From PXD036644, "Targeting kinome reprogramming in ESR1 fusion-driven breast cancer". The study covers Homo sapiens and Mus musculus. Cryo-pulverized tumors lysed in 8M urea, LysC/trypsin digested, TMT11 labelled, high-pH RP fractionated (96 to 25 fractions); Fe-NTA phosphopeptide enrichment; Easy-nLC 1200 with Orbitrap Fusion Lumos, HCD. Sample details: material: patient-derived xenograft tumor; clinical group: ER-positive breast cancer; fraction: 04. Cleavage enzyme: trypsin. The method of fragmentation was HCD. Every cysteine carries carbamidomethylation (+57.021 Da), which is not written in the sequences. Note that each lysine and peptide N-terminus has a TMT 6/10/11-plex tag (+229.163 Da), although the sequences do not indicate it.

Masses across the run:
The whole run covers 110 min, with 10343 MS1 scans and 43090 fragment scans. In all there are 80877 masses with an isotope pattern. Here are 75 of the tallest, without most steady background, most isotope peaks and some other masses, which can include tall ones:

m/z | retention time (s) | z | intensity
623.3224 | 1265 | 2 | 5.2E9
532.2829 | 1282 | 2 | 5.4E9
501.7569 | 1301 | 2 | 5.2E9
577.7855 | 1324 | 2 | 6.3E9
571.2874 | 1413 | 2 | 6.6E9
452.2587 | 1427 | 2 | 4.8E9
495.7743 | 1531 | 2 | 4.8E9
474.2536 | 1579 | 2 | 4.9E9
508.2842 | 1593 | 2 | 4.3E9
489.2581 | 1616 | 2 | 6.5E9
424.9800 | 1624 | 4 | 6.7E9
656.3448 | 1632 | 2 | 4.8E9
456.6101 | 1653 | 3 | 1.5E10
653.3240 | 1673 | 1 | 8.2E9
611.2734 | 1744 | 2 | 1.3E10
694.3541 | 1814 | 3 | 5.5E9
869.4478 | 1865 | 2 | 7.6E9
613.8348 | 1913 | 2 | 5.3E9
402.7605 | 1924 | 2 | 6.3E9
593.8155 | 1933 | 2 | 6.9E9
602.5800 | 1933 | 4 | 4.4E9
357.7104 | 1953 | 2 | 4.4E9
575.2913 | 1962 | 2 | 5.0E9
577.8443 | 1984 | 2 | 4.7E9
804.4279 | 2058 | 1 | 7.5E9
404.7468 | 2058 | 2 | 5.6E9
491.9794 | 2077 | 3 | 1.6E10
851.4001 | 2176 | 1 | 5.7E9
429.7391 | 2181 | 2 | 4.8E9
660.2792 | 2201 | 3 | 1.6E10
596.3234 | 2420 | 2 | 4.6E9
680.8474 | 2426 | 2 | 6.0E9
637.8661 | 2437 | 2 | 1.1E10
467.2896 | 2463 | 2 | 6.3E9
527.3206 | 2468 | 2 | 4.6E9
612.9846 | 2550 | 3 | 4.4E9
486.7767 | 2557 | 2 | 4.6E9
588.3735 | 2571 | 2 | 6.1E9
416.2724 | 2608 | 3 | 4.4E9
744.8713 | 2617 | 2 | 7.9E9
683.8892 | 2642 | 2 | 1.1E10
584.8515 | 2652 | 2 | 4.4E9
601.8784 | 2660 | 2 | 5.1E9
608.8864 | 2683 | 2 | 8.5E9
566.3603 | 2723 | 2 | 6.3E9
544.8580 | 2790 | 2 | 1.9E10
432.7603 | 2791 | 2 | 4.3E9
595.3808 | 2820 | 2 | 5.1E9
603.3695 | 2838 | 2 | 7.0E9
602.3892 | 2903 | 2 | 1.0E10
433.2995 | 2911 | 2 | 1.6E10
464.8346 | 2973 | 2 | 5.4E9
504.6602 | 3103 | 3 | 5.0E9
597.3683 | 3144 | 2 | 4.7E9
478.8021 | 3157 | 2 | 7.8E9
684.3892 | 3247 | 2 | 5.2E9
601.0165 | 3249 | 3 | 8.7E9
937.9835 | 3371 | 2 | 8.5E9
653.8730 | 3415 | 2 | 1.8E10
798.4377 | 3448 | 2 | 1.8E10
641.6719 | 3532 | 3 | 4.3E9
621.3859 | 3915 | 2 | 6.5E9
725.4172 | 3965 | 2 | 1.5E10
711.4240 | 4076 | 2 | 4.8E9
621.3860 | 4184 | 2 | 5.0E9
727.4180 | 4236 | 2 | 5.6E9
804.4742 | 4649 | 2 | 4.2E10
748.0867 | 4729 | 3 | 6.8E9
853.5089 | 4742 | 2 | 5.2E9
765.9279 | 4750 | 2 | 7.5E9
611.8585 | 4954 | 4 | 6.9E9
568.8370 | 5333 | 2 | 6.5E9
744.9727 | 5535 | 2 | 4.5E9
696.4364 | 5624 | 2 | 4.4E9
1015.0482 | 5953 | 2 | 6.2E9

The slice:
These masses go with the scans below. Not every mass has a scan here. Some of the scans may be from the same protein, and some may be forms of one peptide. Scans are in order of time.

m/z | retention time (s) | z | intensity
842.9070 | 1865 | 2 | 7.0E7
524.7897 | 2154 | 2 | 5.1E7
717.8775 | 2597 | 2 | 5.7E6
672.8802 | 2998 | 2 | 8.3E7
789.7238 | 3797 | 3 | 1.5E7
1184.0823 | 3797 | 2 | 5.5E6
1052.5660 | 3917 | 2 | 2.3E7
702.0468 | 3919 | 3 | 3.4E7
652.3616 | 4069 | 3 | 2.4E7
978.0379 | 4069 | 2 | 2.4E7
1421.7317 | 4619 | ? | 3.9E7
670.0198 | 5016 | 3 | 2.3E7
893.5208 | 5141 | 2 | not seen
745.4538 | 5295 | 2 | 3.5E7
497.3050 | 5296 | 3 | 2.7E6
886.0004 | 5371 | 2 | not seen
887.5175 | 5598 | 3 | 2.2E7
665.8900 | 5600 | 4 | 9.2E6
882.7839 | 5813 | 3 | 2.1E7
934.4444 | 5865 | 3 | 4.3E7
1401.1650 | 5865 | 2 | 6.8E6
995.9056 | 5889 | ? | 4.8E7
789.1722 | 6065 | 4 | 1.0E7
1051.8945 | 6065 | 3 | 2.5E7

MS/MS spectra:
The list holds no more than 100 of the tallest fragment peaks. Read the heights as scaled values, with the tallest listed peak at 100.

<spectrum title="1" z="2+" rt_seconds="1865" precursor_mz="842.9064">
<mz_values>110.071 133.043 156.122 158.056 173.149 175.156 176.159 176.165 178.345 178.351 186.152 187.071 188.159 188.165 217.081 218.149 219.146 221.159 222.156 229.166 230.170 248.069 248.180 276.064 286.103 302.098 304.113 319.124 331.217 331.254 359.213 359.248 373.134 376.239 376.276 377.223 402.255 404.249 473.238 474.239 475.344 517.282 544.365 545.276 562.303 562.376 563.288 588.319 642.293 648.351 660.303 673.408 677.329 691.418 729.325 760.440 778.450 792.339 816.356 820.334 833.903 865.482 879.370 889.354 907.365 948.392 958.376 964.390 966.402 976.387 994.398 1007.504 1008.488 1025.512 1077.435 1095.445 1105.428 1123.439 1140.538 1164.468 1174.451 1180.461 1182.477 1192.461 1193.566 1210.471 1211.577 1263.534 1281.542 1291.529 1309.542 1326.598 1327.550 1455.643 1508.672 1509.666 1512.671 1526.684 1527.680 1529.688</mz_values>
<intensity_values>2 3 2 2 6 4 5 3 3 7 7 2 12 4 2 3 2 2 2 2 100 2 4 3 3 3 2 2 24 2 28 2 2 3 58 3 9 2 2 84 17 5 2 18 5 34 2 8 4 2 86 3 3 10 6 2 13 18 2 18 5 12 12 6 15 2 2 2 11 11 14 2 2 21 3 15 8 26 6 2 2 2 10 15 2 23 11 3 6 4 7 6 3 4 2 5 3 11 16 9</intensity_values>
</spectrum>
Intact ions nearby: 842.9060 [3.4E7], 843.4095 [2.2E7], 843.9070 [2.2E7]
Best match: EDADCSSESVK [99%]
Peak identities: imm(C(cam)) at 133.043; int. DA at 187.071; int. SE at 217.081; whole tag at 230.170; int. CS at 248.069; int. DC at 276.064; int. SSE-H2O at 286.103; int. DAD at 302.098; int. SSE at 304.113; a1 at 331.217; b1 at 359.213; y1-NH3 at 359.248; y1 at 376.276; b2 at 474.239; y2 at 475.344; a3 at 517.282; y3-H2O at 544.365; b3 at 545.276; y3 at 562.376; b4-H2O at 642.293; b4 at 660.303; y4-H2O at 673.408; y4 at 691.418; y5-H2O at 760.440; y5 at 778.450; a5 at 792.339; b5 at 820.334; parent-H2O(2+) at 833.903; y6 at 865.482; a6 at 879.370; b6-H2O at 889.354; b6 at 907.365; a7 at 966.402; b7-H2O at 976.387; b7 at 994.398; y7-H2O at 1007.504; y7-NH3 at 1008.488; y7 at 1025.512; a8 at 1095.445; b8-H2O at 1105.428; b8 at 1123.439; y8 at 1140.538; a9 at 1182.477; b9-H2O at 1192.461; y9-H2O at 1193.566; b9 at 1210.471; y9 at 1211.577; a10 at 1281.542; b10-H2O at 1291.529; b10 at 1309.542; y10 at 1326.598

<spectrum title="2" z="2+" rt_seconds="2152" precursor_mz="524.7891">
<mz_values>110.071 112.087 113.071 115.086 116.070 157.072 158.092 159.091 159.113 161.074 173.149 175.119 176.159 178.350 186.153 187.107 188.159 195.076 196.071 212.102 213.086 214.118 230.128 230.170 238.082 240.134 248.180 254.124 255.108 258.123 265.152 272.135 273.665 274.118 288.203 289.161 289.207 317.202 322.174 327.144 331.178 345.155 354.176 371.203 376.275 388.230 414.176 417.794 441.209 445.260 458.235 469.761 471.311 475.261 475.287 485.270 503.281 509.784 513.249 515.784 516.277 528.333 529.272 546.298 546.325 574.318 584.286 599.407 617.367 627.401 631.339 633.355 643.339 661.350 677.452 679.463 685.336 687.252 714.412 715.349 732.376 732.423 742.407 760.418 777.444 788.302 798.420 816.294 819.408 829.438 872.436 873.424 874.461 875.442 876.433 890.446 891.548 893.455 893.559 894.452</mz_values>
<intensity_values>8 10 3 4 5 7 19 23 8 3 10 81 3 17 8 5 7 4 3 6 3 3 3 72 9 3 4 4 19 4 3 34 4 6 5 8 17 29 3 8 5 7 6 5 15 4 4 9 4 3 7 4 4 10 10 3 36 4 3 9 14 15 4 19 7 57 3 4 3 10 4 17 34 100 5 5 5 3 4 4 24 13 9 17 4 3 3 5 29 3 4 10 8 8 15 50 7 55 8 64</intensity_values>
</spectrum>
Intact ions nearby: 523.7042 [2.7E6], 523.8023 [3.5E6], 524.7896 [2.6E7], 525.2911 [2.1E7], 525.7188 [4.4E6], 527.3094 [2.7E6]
Best match: SWASVNR [99%]
Peak identities: imm(R-NH3) at 112.087; y1-NH3 at 158.092; imm(W) at 159.091; int. SV-CO at 159.113; y1 at 175.119; int. SV at 187.107; int. VN at 214.118; int. WA-CO at 230.128; whole tag at 230.170; int. WA at 258.123; y2-NH3 at 272.135; y2 at 289.161; a1 at 289.207; b1 at 317.202; int. WAS-H2O at 327.144; int. WAS at 345.155; y3-NH3 at 371.203; y3 at 388.230; y4-NH3 at 458.235; y4 at 475.261; a2 at 475.287; b2-H2O at 485.270; b2 at 503.281; parent-H2O(2+) at 515.784; parent-NH3(2+) at 516.277; y5-NH3 at 529.272; y5 at 546.298; a3 at 546.325; b3 at 574.318; a4 at 633.355; b4-H2O at 643.339; b4 at 661.350; y6-NH3 at 715.349; y6 at 732.376; a5 at 732.423; b5-H2O at 742.407; b5 at 760.418; b6 at 874.461

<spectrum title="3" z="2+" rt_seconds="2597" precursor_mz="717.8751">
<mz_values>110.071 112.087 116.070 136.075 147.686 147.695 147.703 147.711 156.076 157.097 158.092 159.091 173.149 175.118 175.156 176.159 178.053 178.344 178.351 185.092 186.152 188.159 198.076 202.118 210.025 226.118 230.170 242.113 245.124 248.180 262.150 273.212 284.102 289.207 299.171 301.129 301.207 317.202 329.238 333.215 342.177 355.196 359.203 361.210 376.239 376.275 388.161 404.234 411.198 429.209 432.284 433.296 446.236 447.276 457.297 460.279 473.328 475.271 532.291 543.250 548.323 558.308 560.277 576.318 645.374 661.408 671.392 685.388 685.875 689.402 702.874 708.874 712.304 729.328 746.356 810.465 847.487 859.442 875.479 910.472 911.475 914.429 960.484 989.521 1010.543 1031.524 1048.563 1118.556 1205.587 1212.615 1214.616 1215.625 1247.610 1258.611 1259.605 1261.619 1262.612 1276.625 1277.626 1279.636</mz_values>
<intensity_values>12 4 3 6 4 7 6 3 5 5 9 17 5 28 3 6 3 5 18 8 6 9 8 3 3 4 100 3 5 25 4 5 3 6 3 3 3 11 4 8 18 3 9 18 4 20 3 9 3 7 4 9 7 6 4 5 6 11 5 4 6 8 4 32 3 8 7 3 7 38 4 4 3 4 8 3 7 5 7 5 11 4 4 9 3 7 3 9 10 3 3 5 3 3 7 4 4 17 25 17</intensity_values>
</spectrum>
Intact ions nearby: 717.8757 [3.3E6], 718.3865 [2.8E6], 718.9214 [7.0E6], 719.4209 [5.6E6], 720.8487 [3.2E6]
Best match: SSATLWNSPSR [90%]
Peak identities: imm(R-NH3) at 112.087; y1-NH3 at 158.092; imm(W) at 159.091; y1 at 175.118; whole tag at 230.170; y2-NH3 at 245.124; y2 at 262.150; a1 at 289.207; b1 at 317.202; y3-NH3 at 342.177; y3 at 359.203; a2 at 376.239; int. WNS at 388.161; b2 at 404.234; y4-NH3 at 429.209; y4 at 446.236; a3 at 447.276; b3 at 475.271; y5-NH3 at 543.250; a4 at 548.323; b4-H2O at 558.308; y5 at 560.277; b4 at 576.318; a5 at 661.408; b5-H2O at 671.392; b5 at 689.402; parent-H2O(2+) at 708.874; y6-NH3 at 729.328; y6 at 746.356; a6 at 847.487; y7 at 859.442; b6 at 875.479; y8 at 960.484; b7 at 989.521; y9 at 1031.524; y10 at 1118.556

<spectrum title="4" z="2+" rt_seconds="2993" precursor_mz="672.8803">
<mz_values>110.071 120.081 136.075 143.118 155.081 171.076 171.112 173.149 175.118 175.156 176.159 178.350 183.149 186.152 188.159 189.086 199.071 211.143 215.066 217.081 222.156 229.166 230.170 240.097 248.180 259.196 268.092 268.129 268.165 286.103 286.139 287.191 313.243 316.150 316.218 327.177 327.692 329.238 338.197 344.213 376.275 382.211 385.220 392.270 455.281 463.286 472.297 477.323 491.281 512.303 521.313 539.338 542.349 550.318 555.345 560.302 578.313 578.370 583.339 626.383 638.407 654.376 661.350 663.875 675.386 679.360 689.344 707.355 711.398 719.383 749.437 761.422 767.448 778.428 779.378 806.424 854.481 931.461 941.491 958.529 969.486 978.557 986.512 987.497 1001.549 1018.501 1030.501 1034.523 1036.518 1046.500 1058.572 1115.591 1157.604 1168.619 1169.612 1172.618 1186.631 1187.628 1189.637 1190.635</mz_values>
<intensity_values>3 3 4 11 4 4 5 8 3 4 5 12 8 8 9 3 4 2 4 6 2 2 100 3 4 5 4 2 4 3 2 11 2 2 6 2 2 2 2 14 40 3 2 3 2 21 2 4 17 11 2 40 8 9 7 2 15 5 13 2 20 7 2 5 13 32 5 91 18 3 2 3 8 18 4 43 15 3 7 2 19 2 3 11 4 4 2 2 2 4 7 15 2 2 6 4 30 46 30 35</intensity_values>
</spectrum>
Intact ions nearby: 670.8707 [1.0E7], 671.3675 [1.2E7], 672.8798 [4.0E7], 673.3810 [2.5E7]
Best match: GGFSEVYK [99%]
Peak identities: imm(F) at 120.081; imm(Y) at 136.075; whole tag at 230.170; a1 at 259.196; b1 at 287.191; int. SEV at 316.150; a2 at 316.218; b2 at 344.213; y1 at 376.275; a3 at 463.286; b3 at 491.281; y2 at 539.338; a4 at 550.318; b4-H2O at 560.302; b4 at 578.313; y3 at 638.407; parent-H2O(2+) at 663.875; a5 at 679.360; b5-H2O at 689.344; b5 at 707.355; y4-H2O at 749.437; y4 at 767.448; a6 at 778.428; b6 at 806.424; y5 at 854.481; a7 at 941.491; b7 at 969.486; y6 at 1001.549; y7 at 1058.572

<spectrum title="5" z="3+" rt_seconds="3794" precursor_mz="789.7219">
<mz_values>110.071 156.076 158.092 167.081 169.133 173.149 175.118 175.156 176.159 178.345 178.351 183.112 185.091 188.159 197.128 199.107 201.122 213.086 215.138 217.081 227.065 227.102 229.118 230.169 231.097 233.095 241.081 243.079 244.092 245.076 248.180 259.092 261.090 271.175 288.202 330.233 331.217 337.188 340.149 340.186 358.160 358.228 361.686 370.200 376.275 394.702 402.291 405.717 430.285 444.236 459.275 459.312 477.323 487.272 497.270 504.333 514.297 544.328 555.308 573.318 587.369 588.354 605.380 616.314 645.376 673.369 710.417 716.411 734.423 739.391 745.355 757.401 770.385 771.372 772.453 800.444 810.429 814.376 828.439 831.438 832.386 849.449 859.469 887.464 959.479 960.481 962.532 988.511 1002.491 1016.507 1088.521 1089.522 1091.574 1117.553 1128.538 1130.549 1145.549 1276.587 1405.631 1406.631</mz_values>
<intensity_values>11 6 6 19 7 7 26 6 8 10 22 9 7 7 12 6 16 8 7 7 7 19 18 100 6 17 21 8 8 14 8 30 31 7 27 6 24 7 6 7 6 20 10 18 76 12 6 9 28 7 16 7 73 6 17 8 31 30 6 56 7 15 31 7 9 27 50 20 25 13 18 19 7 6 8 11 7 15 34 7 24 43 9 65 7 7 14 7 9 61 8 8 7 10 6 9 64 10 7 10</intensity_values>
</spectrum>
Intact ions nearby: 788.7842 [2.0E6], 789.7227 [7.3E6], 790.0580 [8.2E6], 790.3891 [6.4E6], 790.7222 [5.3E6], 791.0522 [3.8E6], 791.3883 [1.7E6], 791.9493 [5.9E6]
Best match: TVNEDVEEMEIDEQTK [99%]
Peak identities: whole tag at 230.169; b1 at 331.217; int. VEE-H2O at 340.149; int. VEE at 358.160; y1 at 376.275; a2 at 402.291; b2 at 430.285; y2-H2O at 459.312; y2 at 477.323; b3 at 544.328; y3-H2O at 587.369; y3-NH3 at 588.354; y3 at 605.380; a4 at 645.376; b4 at 673.369; y4-H2O at 716.411; y4 at 734.423; b5-H2O at 770.385; b5-NH3 at 771.372; y5-H2O at 831.438; y5 at 849.449; a6 at 859.469; b6 at 887.464; y6 at 962.532; a7 at 988.511; b7 at 1016.507; y7 at 1091.574; a8 at 1117.553; b8 at 1145.549; b9 at 1276.587; b10 at 1405.631; b10 iso1 at 1406.631

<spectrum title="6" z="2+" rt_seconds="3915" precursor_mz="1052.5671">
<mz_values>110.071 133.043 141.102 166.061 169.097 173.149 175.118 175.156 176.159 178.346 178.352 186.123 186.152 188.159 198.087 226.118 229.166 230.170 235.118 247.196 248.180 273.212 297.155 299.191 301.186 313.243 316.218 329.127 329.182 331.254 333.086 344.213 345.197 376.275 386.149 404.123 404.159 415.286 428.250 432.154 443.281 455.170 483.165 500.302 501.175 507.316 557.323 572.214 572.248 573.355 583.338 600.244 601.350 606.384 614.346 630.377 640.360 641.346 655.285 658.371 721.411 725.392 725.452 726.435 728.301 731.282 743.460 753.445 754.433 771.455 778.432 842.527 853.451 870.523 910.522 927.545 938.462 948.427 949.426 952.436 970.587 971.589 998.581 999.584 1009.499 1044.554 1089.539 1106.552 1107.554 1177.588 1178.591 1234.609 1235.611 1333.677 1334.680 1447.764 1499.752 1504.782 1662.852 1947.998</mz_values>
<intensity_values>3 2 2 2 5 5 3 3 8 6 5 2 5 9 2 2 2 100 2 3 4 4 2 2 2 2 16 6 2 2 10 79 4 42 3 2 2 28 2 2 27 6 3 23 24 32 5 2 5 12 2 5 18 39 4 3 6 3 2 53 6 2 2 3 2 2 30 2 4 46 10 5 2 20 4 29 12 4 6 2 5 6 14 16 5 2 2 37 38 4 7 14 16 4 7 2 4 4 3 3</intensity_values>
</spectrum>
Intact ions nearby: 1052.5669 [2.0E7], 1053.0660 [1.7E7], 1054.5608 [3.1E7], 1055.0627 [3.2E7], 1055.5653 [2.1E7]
Best match: NVGTGLVGAPACGDVMK [99%]
Peak identities: imm(C(cam)) at 133.043; int. AP-CO at 141.102; int. AP at 169.097; int. GAP at 226.118; whole tag at 230.170; int. GAPA at 297.155; a1 at 316.218; int. PAC at 329.127; int. GTGL at 329.182; int. CGD at 333.086; b1 at 344.213; y1 at 376.275; int. PACG at 386.149; int. ACGD at 404.123; a2 at 415.286; int. CGDV at 432.154; b2 at 443.281; b3 at 500.302; int. PACGD at 501.175; y2 at 507.316; a4 at 573.355; b4-H2O at 583.338; int. PACGDV at 600.244; b4 at 601.350; y3 at 606.384; a5 at 630.377; b5-H2O at 640.360; b5-NH3 at 641.346; b5 at 658.371; y4 at 721.411; a6 at 743.460; b6-H2O at 753.445; b6-NH3 at 754.433; b6 at 771.455; y5 at 778.432; a7 at 842.527; b7 at 870.523; b8-NH3 at 910.522; b8 at 927.545; y6 at 938.462; a9 at 970.587; a9 iso1 at 971.589; b9 at 998.581; b9 iso1 at 999.584; y7 at 1009.499; y8 at 1106.552; y8 iso1 at 1107.554; y9 at 1177.588; y10 at 1234.609; y10 iso1 at 1235.611; y11 at 1333.677

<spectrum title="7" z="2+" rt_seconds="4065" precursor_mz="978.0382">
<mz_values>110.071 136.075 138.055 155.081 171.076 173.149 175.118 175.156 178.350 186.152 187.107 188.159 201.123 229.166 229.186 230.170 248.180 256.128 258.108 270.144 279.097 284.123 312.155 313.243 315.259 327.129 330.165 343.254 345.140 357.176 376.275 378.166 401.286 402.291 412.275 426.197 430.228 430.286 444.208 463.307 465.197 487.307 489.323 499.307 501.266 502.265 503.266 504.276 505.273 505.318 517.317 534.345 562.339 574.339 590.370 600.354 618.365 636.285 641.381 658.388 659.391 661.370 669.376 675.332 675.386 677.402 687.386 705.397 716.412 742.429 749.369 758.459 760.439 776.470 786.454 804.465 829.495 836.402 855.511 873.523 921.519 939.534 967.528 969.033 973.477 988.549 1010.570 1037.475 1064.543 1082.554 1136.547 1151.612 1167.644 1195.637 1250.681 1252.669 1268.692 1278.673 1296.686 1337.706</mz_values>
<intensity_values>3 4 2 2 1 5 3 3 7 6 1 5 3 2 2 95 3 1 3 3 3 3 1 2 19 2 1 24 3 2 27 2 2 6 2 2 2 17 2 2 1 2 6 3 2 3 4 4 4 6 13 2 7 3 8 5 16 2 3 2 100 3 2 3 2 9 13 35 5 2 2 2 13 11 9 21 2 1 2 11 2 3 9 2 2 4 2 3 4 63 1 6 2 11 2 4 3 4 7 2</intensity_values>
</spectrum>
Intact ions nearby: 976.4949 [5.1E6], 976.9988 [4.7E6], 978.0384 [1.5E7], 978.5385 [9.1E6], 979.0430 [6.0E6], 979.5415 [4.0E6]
Best match: LSSTSVYDLTPGEK [99%]
Peak identities: imm(Y) at 136.075; int. PG at 155.081; int. SV at 187.107; whole tag at 230.170; int. TPG at 256.128; int. YD at 279.097; int. PGE at 284.123; int. DLT-H2O at 312.155; a1 at 315.259; int. DLT at 330.165; b1 at 343.254; y1 at 376.275; int. VYD at 378.166; a2 at 402.291; b2-H2O at 412.275; b2 at 430.286; int. SVYD at 465.197; y2-H2O at 487.307; a3 at 489.323; b3-H2O at 499.307; y2 at 505.318; b3 at 517.317; y3 at 562.339; a4 at 590.370; b4-H2O at 600.354; b4 at 618.365; y4-H2O at 641.381; y4 at 659.391; a5 at 677.402; b5-H2O at 687.386; b5 at 705.397; y5-H2O at 742.429; y5 at 760.439; a6 at 776.470; b6-H2O at 786.454; b6 at 804.465; y6-H2O at 855.511; y6 at 873.523; a7 at 939.534; b7 at 967.528; parent-H2O(2+) at 969.033; y7 at 988.549; b8-H2O at 1064.543; b8 at 1082.554; y8 at 1151.612; a9 at 1167.644; b9 at 1195.637; y9 at 1250.681; a10 at 1268.692; b10-H2O at 1278.673; b10 at 1296.686; y10 at 1337.706

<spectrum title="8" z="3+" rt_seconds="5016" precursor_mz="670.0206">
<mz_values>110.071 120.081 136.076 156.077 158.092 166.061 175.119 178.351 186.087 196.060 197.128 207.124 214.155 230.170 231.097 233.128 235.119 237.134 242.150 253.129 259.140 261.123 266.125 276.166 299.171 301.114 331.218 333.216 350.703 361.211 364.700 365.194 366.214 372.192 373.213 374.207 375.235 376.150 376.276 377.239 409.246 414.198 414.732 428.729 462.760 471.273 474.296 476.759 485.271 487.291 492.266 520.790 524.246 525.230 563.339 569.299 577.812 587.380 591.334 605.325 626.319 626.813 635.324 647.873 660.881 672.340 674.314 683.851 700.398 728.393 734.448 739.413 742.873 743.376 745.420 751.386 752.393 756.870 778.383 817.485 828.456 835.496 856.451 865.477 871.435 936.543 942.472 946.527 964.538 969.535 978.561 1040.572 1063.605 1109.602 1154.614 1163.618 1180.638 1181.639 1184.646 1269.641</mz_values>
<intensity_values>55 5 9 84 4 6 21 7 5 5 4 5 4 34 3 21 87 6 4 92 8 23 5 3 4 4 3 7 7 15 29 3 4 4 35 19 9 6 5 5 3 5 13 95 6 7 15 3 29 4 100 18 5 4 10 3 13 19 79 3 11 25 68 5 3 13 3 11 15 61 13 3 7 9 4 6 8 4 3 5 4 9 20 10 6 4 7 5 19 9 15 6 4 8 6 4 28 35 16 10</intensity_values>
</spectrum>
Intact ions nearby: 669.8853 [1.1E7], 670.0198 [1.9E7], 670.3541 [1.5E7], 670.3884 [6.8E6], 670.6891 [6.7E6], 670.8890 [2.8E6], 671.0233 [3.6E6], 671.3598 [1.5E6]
Best match: FDVHQLANDPYLLPH [99%]
Peak identities: imm(H) at 110.071; imm(F) at 120.081; imm(Y) at 136.076; y1 at 156.077; int. AN-CO at 158.092; int. AN at 186.087; int. QL-CO at 214.155; whole tag at 230.170; int. PY-CO at 233.128; y2-H2O at 235.119; int. VH at 237.134; int. QL at 242.150; y2 at 253.129; int. PY at 261.123; int. HQ at 266.125; int. LAN at 299.171; int. AND at 301.114; b4(2+) at 364.700; int. VHQ at 365.194; y3 at 366.214; int. PYL at 374.207; int. DPY at 376.150; b1 at 377.239; int. LAND at 414.198; b5(2+) at 428.729; b6-NH3(2+) at 476.759; b6(2+) at 485.271; int. PYLL at 487.291; b2 at 492.266; b7(2+) at 520.790; a3 at 563.339; b8-NH3(2+) at 569.299; b8(2+) at 577.812; b3 at 591.334; b9-H2O(2+) at 626.319; b9-NH3(2+) at 626.813; b9(2+) at 635.324; b10(2+) at 683.851; a4 at 700.398; b4 at 728.393; y6 at 739.413; b11-NH3(2+) at 756.870; a5 at 828.456; b5 at 856.451; b6 at 969.535; b7 at 1040.572; b8 at 1154.614; b9 at 1269.641

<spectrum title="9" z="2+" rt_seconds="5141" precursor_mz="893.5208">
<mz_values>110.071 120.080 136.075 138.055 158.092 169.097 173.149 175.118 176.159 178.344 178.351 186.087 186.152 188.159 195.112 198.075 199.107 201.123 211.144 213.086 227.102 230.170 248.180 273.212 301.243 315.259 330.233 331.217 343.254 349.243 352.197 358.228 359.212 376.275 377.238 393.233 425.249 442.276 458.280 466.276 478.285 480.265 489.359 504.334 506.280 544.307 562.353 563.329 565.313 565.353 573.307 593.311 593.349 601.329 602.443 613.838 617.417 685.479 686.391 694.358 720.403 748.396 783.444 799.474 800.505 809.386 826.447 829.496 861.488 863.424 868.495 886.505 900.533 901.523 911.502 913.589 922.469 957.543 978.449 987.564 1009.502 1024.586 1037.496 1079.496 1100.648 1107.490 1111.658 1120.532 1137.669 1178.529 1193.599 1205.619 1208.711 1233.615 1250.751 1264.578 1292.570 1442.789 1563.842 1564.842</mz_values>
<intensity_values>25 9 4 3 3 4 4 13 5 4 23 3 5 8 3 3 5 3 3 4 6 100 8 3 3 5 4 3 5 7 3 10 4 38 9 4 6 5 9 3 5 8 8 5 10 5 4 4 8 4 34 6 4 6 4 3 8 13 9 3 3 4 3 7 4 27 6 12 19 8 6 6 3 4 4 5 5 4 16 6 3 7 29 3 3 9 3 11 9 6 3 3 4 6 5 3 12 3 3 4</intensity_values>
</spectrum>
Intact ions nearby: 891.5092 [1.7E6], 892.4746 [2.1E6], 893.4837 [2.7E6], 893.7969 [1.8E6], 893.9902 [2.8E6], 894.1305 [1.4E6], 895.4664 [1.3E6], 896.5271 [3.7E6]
Best match: IDDILSAPDLQK [99%]
Peak identities: whole tag at 230.170; a1 at 315.259; b1 at 343.254; y1 at 376.275; b2 at 458.280; y2 at 504.334; b3 at 573.307; y3 at 617.417; b4 at 686.391; b5 at 799.474; y5 at 829.496; b6-H2O at 868.495; b6 at 886.505; y6 at 900.533; b7 at 957.543; y7 at 987.564; y8 at 1100.648

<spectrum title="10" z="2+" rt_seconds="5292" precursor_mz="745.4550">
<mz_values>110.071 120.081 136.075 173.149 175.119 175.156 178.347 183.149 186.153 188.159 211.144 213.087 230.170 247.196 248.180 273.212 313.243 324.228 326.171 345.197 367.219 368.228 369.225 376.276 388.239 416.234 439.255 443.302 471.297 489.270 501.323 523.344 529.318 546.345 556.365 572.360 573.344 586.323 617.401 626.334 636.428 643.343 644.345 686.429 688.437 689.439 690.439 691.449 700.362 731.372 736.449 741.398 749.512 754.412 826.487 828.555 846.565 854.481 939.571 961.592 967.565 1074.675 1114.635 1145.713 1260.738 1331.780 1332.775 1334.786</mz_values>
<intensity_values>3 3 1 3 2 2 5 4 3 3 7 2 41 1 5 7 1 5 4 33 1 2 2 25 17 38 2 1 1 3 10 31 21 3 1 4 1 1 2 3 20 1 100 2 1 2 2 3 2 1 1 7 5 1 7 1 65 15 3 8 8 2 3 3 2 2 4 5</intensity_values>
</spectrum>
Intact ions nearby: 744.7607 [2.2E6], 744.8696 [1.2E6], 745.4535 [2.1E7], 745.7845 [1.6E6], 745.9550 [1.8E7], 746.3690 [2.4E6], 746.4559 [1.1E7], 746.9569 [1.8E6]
Best match: DAIDPLLFK [99%]
Peak identities: imm(F) at 120.081; int. PL-CO at 183.149; int. PL at 211.144; int. DP at 213.087; whole tag at 230.170; int. PLL at 324.228; int. IDP at 326.171; b1 at 345.197; y1 at 376.276; a2 at 388.239; b2 at 416.234; int. IDPL at 439.255; int. PLLF at 471.297; a3 at 501.323; y2 at 523.344; b3 at 529.318; b4-H2O at 626.334; y3 at 636.428; b4 at 644.345; parent-H2O(2+) at 736.449; b5 at 741.398; y4 at 749.512; a6 at 826.487; y5 at 846.565; b6 at 854.481; a7 at 939.571; y6 at 961.592; b7 at 967.565; y7 at 1074.675; b8 at 1114.635; y8 at 1145.713

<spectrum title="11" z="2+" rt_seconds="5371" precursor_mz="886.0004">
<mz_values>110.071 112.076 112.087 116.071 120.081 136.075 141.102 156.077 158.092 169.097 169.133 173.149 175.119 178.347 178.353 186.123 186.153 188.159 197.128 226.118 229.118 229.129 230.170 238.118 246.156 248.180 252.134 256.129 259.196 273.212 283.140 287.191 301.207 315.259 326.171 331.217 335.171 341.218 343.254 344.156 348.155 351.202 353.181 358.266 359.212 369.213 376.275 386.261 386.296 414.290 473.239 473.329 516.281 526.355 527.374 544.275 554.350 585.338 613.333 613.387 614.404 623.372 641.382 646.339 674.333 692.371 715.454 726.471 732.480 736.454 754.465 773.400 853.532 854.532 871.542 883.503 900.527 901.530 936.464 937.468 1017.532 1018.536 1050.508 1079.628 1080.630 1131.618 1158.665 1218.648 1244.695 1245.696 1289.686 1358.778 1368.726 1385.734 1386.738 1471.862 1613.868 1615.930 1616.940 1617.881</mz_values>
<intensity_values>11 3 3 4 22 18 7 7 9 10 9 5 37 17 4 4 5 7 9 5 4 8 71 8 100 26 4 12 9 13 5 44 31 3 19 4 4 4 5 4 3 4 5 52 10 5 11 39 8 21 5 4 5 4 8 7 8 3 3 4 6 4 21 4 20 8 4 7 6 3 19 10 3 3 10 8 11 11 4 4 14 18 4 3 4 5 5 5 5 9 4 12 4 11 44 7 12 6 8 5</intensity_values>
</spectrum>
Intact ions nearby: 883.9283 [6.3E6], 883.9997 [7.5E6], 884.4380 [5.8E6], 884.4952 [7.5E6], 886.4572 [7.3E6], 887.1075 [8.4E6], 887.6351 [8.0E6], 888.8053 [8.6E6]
Best match: GVPASLPVEFAIDAR [99%]
Peak identities: imm(R-NH3) at 112.087; imm(F) at 120.081; y1-NH3 at 158.092; y1 at 175.119; y2-NH3 at 229.129; whole tag at 230.170; int. PAS-H2O at 238.118; y2 at 246.156; int. PAS at 256.129; a1 at 259.196; b1 at 287.191; int. PVE at 326.171; y3-NH3 at 344.156; int. EFA at 348.155; a2 at 358.266; int. PASL at 369.213; b2 at 386.261; int. PVEF at 473.239; a4 at 526.355; int. PVEFA at 544.275; b4 at 554.350; a5 at 613.387; b5-H2O at 623.372; b5 at 641.382; y6 at 692.371; a6 at 726.471; b6-H2O at 736.454; b6 at 754.465; y9 at 1017.532; b9 at 1079.628; b9 iso1 at 1080.630; y13-NH3 at 1368.726; y13 at 1385.734

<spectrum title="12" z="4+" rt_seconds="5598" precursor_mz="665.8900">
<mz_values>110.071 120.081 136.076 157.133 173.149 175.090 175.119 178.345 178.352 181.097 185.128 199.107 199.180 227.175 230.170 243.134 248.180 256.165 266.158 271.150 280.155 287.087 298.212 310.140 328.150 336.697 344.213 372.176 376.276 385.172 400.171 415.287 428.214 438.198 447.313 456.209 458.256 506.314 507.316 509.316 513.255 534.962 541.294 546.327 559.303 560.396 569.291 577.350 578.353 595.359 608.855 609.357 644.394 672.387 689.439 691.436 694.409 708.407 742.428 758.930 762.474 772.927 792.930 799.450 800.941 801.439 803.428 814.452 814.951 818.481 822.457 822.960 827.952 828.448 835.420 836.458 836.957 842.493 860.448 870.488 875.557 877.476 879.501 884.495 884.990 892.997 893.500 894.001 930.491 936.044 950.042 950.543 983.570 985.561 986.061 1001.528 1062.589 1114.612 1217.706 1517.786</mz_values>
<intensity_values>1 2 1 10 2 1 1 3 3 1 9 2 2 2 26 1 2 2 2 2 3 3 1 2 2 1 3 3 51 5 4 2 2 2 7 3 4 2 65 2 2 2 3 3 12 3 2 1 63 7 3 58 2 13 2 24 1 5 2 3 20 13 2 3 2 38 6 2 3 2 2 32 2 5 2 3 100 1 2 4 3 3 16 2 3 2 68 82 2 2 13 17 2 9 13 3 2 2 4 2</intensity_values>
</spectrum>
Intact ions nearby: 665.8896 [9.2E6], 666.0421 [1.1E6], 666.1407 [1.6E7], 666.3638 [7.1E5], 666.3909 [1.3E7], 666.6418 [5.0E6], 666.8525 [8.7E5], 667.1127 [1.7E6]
Best match: NNTLMGKPTEGALIALAMK [99%]
Peak identities: int. AL-CO at 157.133; int. PT-H2O at 181.097; int. AL at 185.128; int. PT at 199.107; int. LI-CO at 199.180; int. LI at 227.175; whole tag at 230.170; int. ALA at 256.165; int. ALI at 298.212; int. PTE-H2O at 310.140; int. PTE at 328.150; b1 at 344.213; y1 at 376.276; int. PTEG at 385.172; int. GK at 415.287; int. PTEGA at 456.209; b2 at 458.256; y2 at 507.316; b3-H2O at 541.294; int. MGK at 546.327; b3 at 559.303; int. PTEGAL at 569.291; y3 at 578.353; b7(2+) at 609.357; a4 at 644.394; b4 at 672.387; y4 at 691.436; b9(2+) at 708.407; y5 at 762.474; b10(2+) at 772.927; b11-NH3(2+) at 792.930; b11(2+) at 801.439; b5 at 803.428; b12-H2O(2+) at 827.952; b12-NH3(2+) at 828.448; b12(2+) at 836.957; b6 at 860.448; y6 at 875.557; b13-H2O(2+) at 884.495; b13-NH3(2+) at 884.990; b13(2+) at 893.500; b13(2+) iso1 at 894.001; b14(2+) at 950.042; b14(2+) iso1 at 950.543; b15(2+) at 985.561; b15(2+) iso1 at 986.061; b7 at 1217.706

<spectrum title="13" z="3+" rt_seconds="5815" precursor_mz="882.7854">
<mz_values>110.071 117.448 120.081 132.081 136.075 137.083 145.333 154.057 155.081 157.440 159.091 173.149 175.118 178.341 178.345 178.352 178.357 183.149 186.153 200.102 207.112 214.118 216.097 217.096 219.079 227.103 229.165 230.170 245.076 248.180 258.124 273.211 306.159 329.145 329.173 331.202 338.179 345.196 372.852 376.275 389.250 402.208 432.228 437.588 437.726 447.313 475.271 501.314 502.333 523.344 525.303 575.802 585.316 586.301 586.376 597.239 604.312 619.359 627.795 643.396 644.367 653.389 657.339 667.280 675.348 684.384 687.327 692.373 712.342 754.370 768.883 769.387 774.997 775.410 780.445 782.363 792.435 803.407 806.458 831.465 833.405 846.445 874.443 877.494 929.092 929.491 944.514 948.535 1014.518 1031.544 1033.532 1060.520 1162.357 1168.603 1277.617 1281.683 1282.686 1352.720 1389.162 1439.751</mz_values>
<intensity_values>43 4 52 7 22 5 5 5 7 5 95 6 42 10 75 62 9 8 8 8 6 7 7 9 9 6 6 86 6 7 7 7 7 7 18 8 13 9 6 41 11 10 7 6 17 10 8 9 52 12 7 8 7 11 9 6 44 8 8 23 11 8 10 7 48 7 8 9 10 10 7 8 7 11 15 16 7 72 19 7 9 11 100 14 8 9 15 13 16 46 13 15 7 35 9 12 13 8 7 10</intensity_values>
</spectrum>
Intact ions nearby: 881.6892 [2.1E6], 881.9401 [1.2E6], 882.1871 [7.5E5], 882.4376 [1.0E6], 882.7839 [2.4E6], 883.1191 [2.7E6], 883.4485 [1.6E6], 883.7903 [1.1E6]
Best match: DSATAQAWFSAIHSNVNDLLTR [99%]
Peak identities: imm(H) at 110.071; imm(F) at 120.081; imm(W) at 159.091; y1 at 175.118; int. AQ at 200.102; int. NV at 214.118; whole tag at 230.170; int. AW at 258.124; int. VND at 329.145; int. IHS at 338.179; b1 at 345.196; y3 at 389.250; b2 at 432.228; a3 at 475.271; y4 at 502.333; y10-H2O(2+) at 575.802; b4-H2O at 586.301; b4 at 604.312; b5-H2O at 657.339; b5 at 675.348; a6 at 775.410; b6 at 803.407; a7 at 846.445; b7 at 874.443; y8 at 944.514; y9-NH3 at 1014.518; y9 at 1031.544; b8 at 1060.520; y10 at 1168.603; y11 at 1281.683; y11 iso1 at 1282.686; y12 at 1352.720; y13 at 1439.751
Likely co-fragmented peptide: SLGVGYAAVDNPIFYKPNTAM[+15.9949]LLGDAK [z=4] - y1 at 376.275; y2 at 447.313; b4 at 586.376; y4 at 619.359; b5 at 643.396; b6 at 806.458; b7 at 877.494; b8 at 948.535

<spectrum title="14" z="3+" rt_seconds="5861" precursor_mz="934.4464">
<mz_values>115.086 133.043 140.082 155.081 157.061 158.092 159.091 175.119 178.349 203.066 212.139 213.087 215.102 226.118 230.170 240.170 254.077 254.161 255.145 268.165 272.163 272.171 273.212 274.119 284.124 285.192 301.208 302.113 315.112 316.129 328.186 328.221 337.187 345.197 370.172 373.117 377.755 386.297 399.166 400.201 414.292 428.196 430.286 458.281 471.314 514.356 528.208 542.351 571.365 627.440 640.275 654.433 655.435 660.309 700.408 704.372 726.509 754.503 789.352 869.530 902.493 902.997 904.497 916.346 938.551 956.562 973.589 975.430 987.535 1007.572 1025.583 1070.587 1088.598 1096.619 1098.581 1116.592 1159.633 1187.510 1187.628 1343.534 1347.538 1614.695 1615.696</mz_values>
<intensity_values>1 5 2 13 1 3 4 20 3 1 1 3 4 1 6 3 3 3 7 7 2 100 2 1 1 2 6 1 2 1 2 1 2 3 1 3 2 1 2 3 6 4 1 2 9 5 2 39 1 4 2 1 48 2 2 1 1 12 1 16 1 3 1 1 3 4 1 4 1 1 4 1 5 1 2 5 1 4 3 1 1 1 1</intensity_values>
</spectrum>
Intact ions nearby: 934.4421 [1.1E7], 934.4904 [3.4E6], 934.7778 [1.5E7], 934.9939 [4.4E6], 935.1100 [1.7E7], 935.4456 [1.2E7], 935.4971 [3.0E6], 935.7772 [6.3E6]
Best match: ALGALVDSCAPGLCPDWESWDPR [99%]
Peak identities: imm(C(cam)) at 133.043; int. PG at 155.081; y1-NH3 at 158.092; imm(W) at 159.091; y1 at 175.119; int. DS at 203.066; int. PD at 213.087; int. VD at 215.102; int. APG at 226.118; whole tag at 230.170; y2-H2O at 254.161; y2-NH3 at 255.145; int. PGL at 268.165; y2 at 272.171; a1 at 273.212; int. LC at 274.119; b1 at 301.208; int. DW at 302.113; int. WE at 316.129; int. LVD at 328.186; y3-NH3 at 370.172; int. CPD at 373.117; a2 at 386.297; int. PDW at 399.166; b2 at 414.292; int. PGLC at 428.196; b3 at 471.314; a4 at 514.356; int. PDWE at 528.208; b4 at 542.351; a5 at 627.440; int. PGLCPD at 640.275; b5 at 655.435; y5 at 660.309; a6 at 726.509; b6 at 754.503; y6 at 789.352; b7 at 869.530; b8-H2O at 938.551; b8 at 956.562; y7 at 975.430; a9 at 1088.598; b9-H2O at 1098.581; b9 at 1116.592; a10 at 1159.633; y9 at 1187.510; b10 at 1187.628; y10 at 1347.538; y13 at 1614.695; y13 iso1 at 1615.696

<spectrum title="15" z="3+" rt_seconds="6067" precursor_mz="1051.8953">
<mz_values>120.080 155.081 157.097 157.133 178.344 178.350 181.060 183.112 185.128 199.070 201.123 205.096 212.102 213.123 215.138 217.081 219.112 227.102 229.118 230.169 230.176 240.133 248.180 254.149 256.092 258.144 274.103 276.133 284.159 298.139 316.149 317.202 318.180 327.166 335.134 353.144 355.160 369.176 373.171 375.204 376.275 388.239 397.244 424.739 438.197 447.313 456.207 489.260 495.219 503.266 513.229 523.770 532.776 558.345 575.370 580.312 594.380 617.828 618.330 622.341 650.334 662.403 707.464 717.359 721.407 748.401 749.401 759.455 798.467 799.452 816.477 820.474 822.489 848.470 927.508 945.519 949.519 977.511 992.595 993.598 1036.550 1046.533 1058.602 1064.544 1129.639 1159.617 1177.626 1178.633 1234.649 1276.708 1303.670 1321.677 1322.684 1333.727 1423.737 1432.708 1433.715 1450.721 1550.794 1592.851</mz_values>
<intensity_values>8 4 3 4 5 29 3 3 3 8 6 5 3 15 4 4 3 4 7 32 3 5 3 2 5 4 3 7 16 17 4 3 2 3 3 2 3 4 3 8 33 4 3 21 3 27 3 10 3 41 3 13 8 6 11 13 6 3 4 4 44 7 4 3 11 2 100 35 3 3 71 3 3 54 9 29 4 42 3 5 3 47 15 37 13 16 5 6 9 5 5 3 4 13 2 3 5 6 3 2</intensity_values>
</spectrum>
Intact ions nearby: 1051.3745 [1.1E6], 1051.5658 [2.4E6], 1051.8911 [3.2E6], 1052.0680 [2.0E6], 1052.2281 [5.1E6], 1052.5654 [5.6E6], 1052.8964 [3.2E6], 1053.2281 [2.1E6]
Best match: SADFVVESIGSEVGTLGFAIEGPSQAK [99%]
Peak identities: imm(F) at 120.080; int. GP at 155.081; int. VG at 157.097; int. AI-CO at 157.133; int. SI-H2O at 183.112; int. AI at 185.128; int. ES-H2O at 199.070; int. SI at 201.123; int. GF at 205.096; int. TL at 215.138; int. ES at 217.081; int. FA at 219.112; int. VE at 229.118; whole tag at 230.169; int. SIG-H2O at 240.133; int. GSE-H2O at 256.092; int. SIG at 258.144; int. GSE at 274.103; int. GFA at 276.133; int. VES-H2O at 298.139; int. VES at 316.149; b1 at 317.202; int. LGF at 318.180; int. GSEV at 373.171; y1 at 376.275; b2 at 388.239; y2 at 447.313; b3 at 503.266; y3-NH3 at 558.345; y3 at 575.370; a4 at 622.341; b4 at 650.334; y4 at 662.403; a5 at 721.407; b5 at 749.401; y5 at 759.455; y6-H2O at 798.467; y6-NH3 at 799.452; y6 at 816.477; a6 at 820.474; b6 at 848.470; y7-H2O at 927.508; y7 at 945.519; a7 at 949.519; b7 at 977.511; a8 at 1036.550; b8-H2O at 1046.533; y8 at 1058.602; b8 at 1064.544; y9 at 1129.639; b9-H2O at 1159.617; b9 at 1177.626; b9 iso1 at 1178.633; b10 at 1234.649; y10 at 1276.708; b11-H2O at 1303.670; b11 at 1321.677; b11 iso1 at 1322.684; y11 at 1333.727; b12-H2O at 1432.708; b12-H2O iso1 at 1433.715; b12 at 1450.721

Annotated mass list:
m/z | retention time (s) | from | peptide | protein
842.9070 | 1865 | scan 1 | EDADCSSESVK | Msr1
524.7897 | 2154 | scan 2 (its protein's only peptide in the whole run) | SWASVNR | Git2 (or a close relative) (rests on one peptide)
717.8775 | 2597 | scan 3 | SSATLWNSPSR | Map7d1
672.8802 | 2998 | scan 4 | GGFSEVYK | TLK1 (or a close relative)
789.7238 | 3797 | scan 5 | TVNEDVEEMEIDEQTK | BAZ1A
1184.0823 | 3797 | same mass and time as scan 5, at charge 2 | TVNEDVEEMEIDEQTK | BAZ1A
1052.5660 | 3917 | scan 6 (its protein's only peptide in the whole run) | NVGTGLVGAPACGDVMK | ISCU (rests on one peptide)
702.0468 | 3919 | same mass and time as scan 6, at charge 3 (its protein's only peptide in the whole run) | NVGTGLVGAPACGDVMK | ISCU (rests on one peptide)
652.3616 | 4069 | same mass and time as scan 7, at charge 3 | LSSTSVYDLTPGEK | BAZ1A
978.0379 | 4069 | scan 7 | LSSTSVYDLTPGEK | BAZ1A
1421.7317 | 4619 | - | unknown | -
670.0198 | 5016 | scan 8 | FDVHQLANDPYLLPH | TLK1
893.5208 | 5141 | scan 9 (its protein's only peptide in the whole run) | IDDILSAPDLQK | ARMCX1 (rests on one peptide)
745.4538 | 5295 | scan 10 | DAIDPLLFK | BAZ1A
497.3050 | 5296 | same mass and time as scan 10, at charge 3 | DAIDPLLFK | BAZ1A
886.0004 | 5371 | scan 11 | GVPASLPVEFAIDAR | Flnb
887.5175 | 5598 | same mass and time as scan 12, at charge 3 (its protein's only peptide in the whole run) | NNTLMGKPTEGALIALAMK | ATP2C1 (rests on one peptide)
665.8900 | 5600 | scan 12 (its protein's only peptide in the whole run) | NNTLMGKPTEGALIALAMK | ATP2C1 (rests on one peptide)
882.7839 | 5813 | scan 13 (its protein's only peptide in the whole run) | DSATAQAWFSAIHSNVNDLLTR | SNTB1 (rests on one peptide)
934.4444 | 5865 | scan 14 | ALGALVDSCAPGLCPDWESWDPR | Flnb
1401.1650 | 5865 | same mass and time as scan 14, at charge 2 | ALGALVDSCAPGLCPDWESWDPR | Flnb
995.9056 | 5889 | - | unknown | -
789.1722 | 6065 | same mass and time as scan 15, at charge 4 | SADFVVESIGSEVGTLGFAIEGPSQAK | Flnb
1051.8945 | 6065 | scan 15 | SADFVVESIGSEVGTLGFAIEGPSQAK | Flnb

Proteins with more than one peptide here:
- Scans 4 and 8: 2 peptides of Serine/threonine-protein kinase tousled-like 1 (TLK1, Q9UKI8, Homo sapiens). These scans cover residues 465-472 and 723-737 of its 766 residues. 1 of the peptides could also come from a close relative.
- Scans 5, 7 and 10: 3 peptides of Bromodomain adjacent to zinc finger domain protein 1A (BAZ1A, Q9NRL2, Homo sapiens). These scans cover residues 183-191, 600-613 and 1030-1045 of its 1556 residues.
- Scans 11, 14 and 15: 3 peptides of Filamin-B (Flnb, Q80X90, Mus musculus). These scans cover residues 170-192, 567-593 and 1531-1545 of its 2602 residues.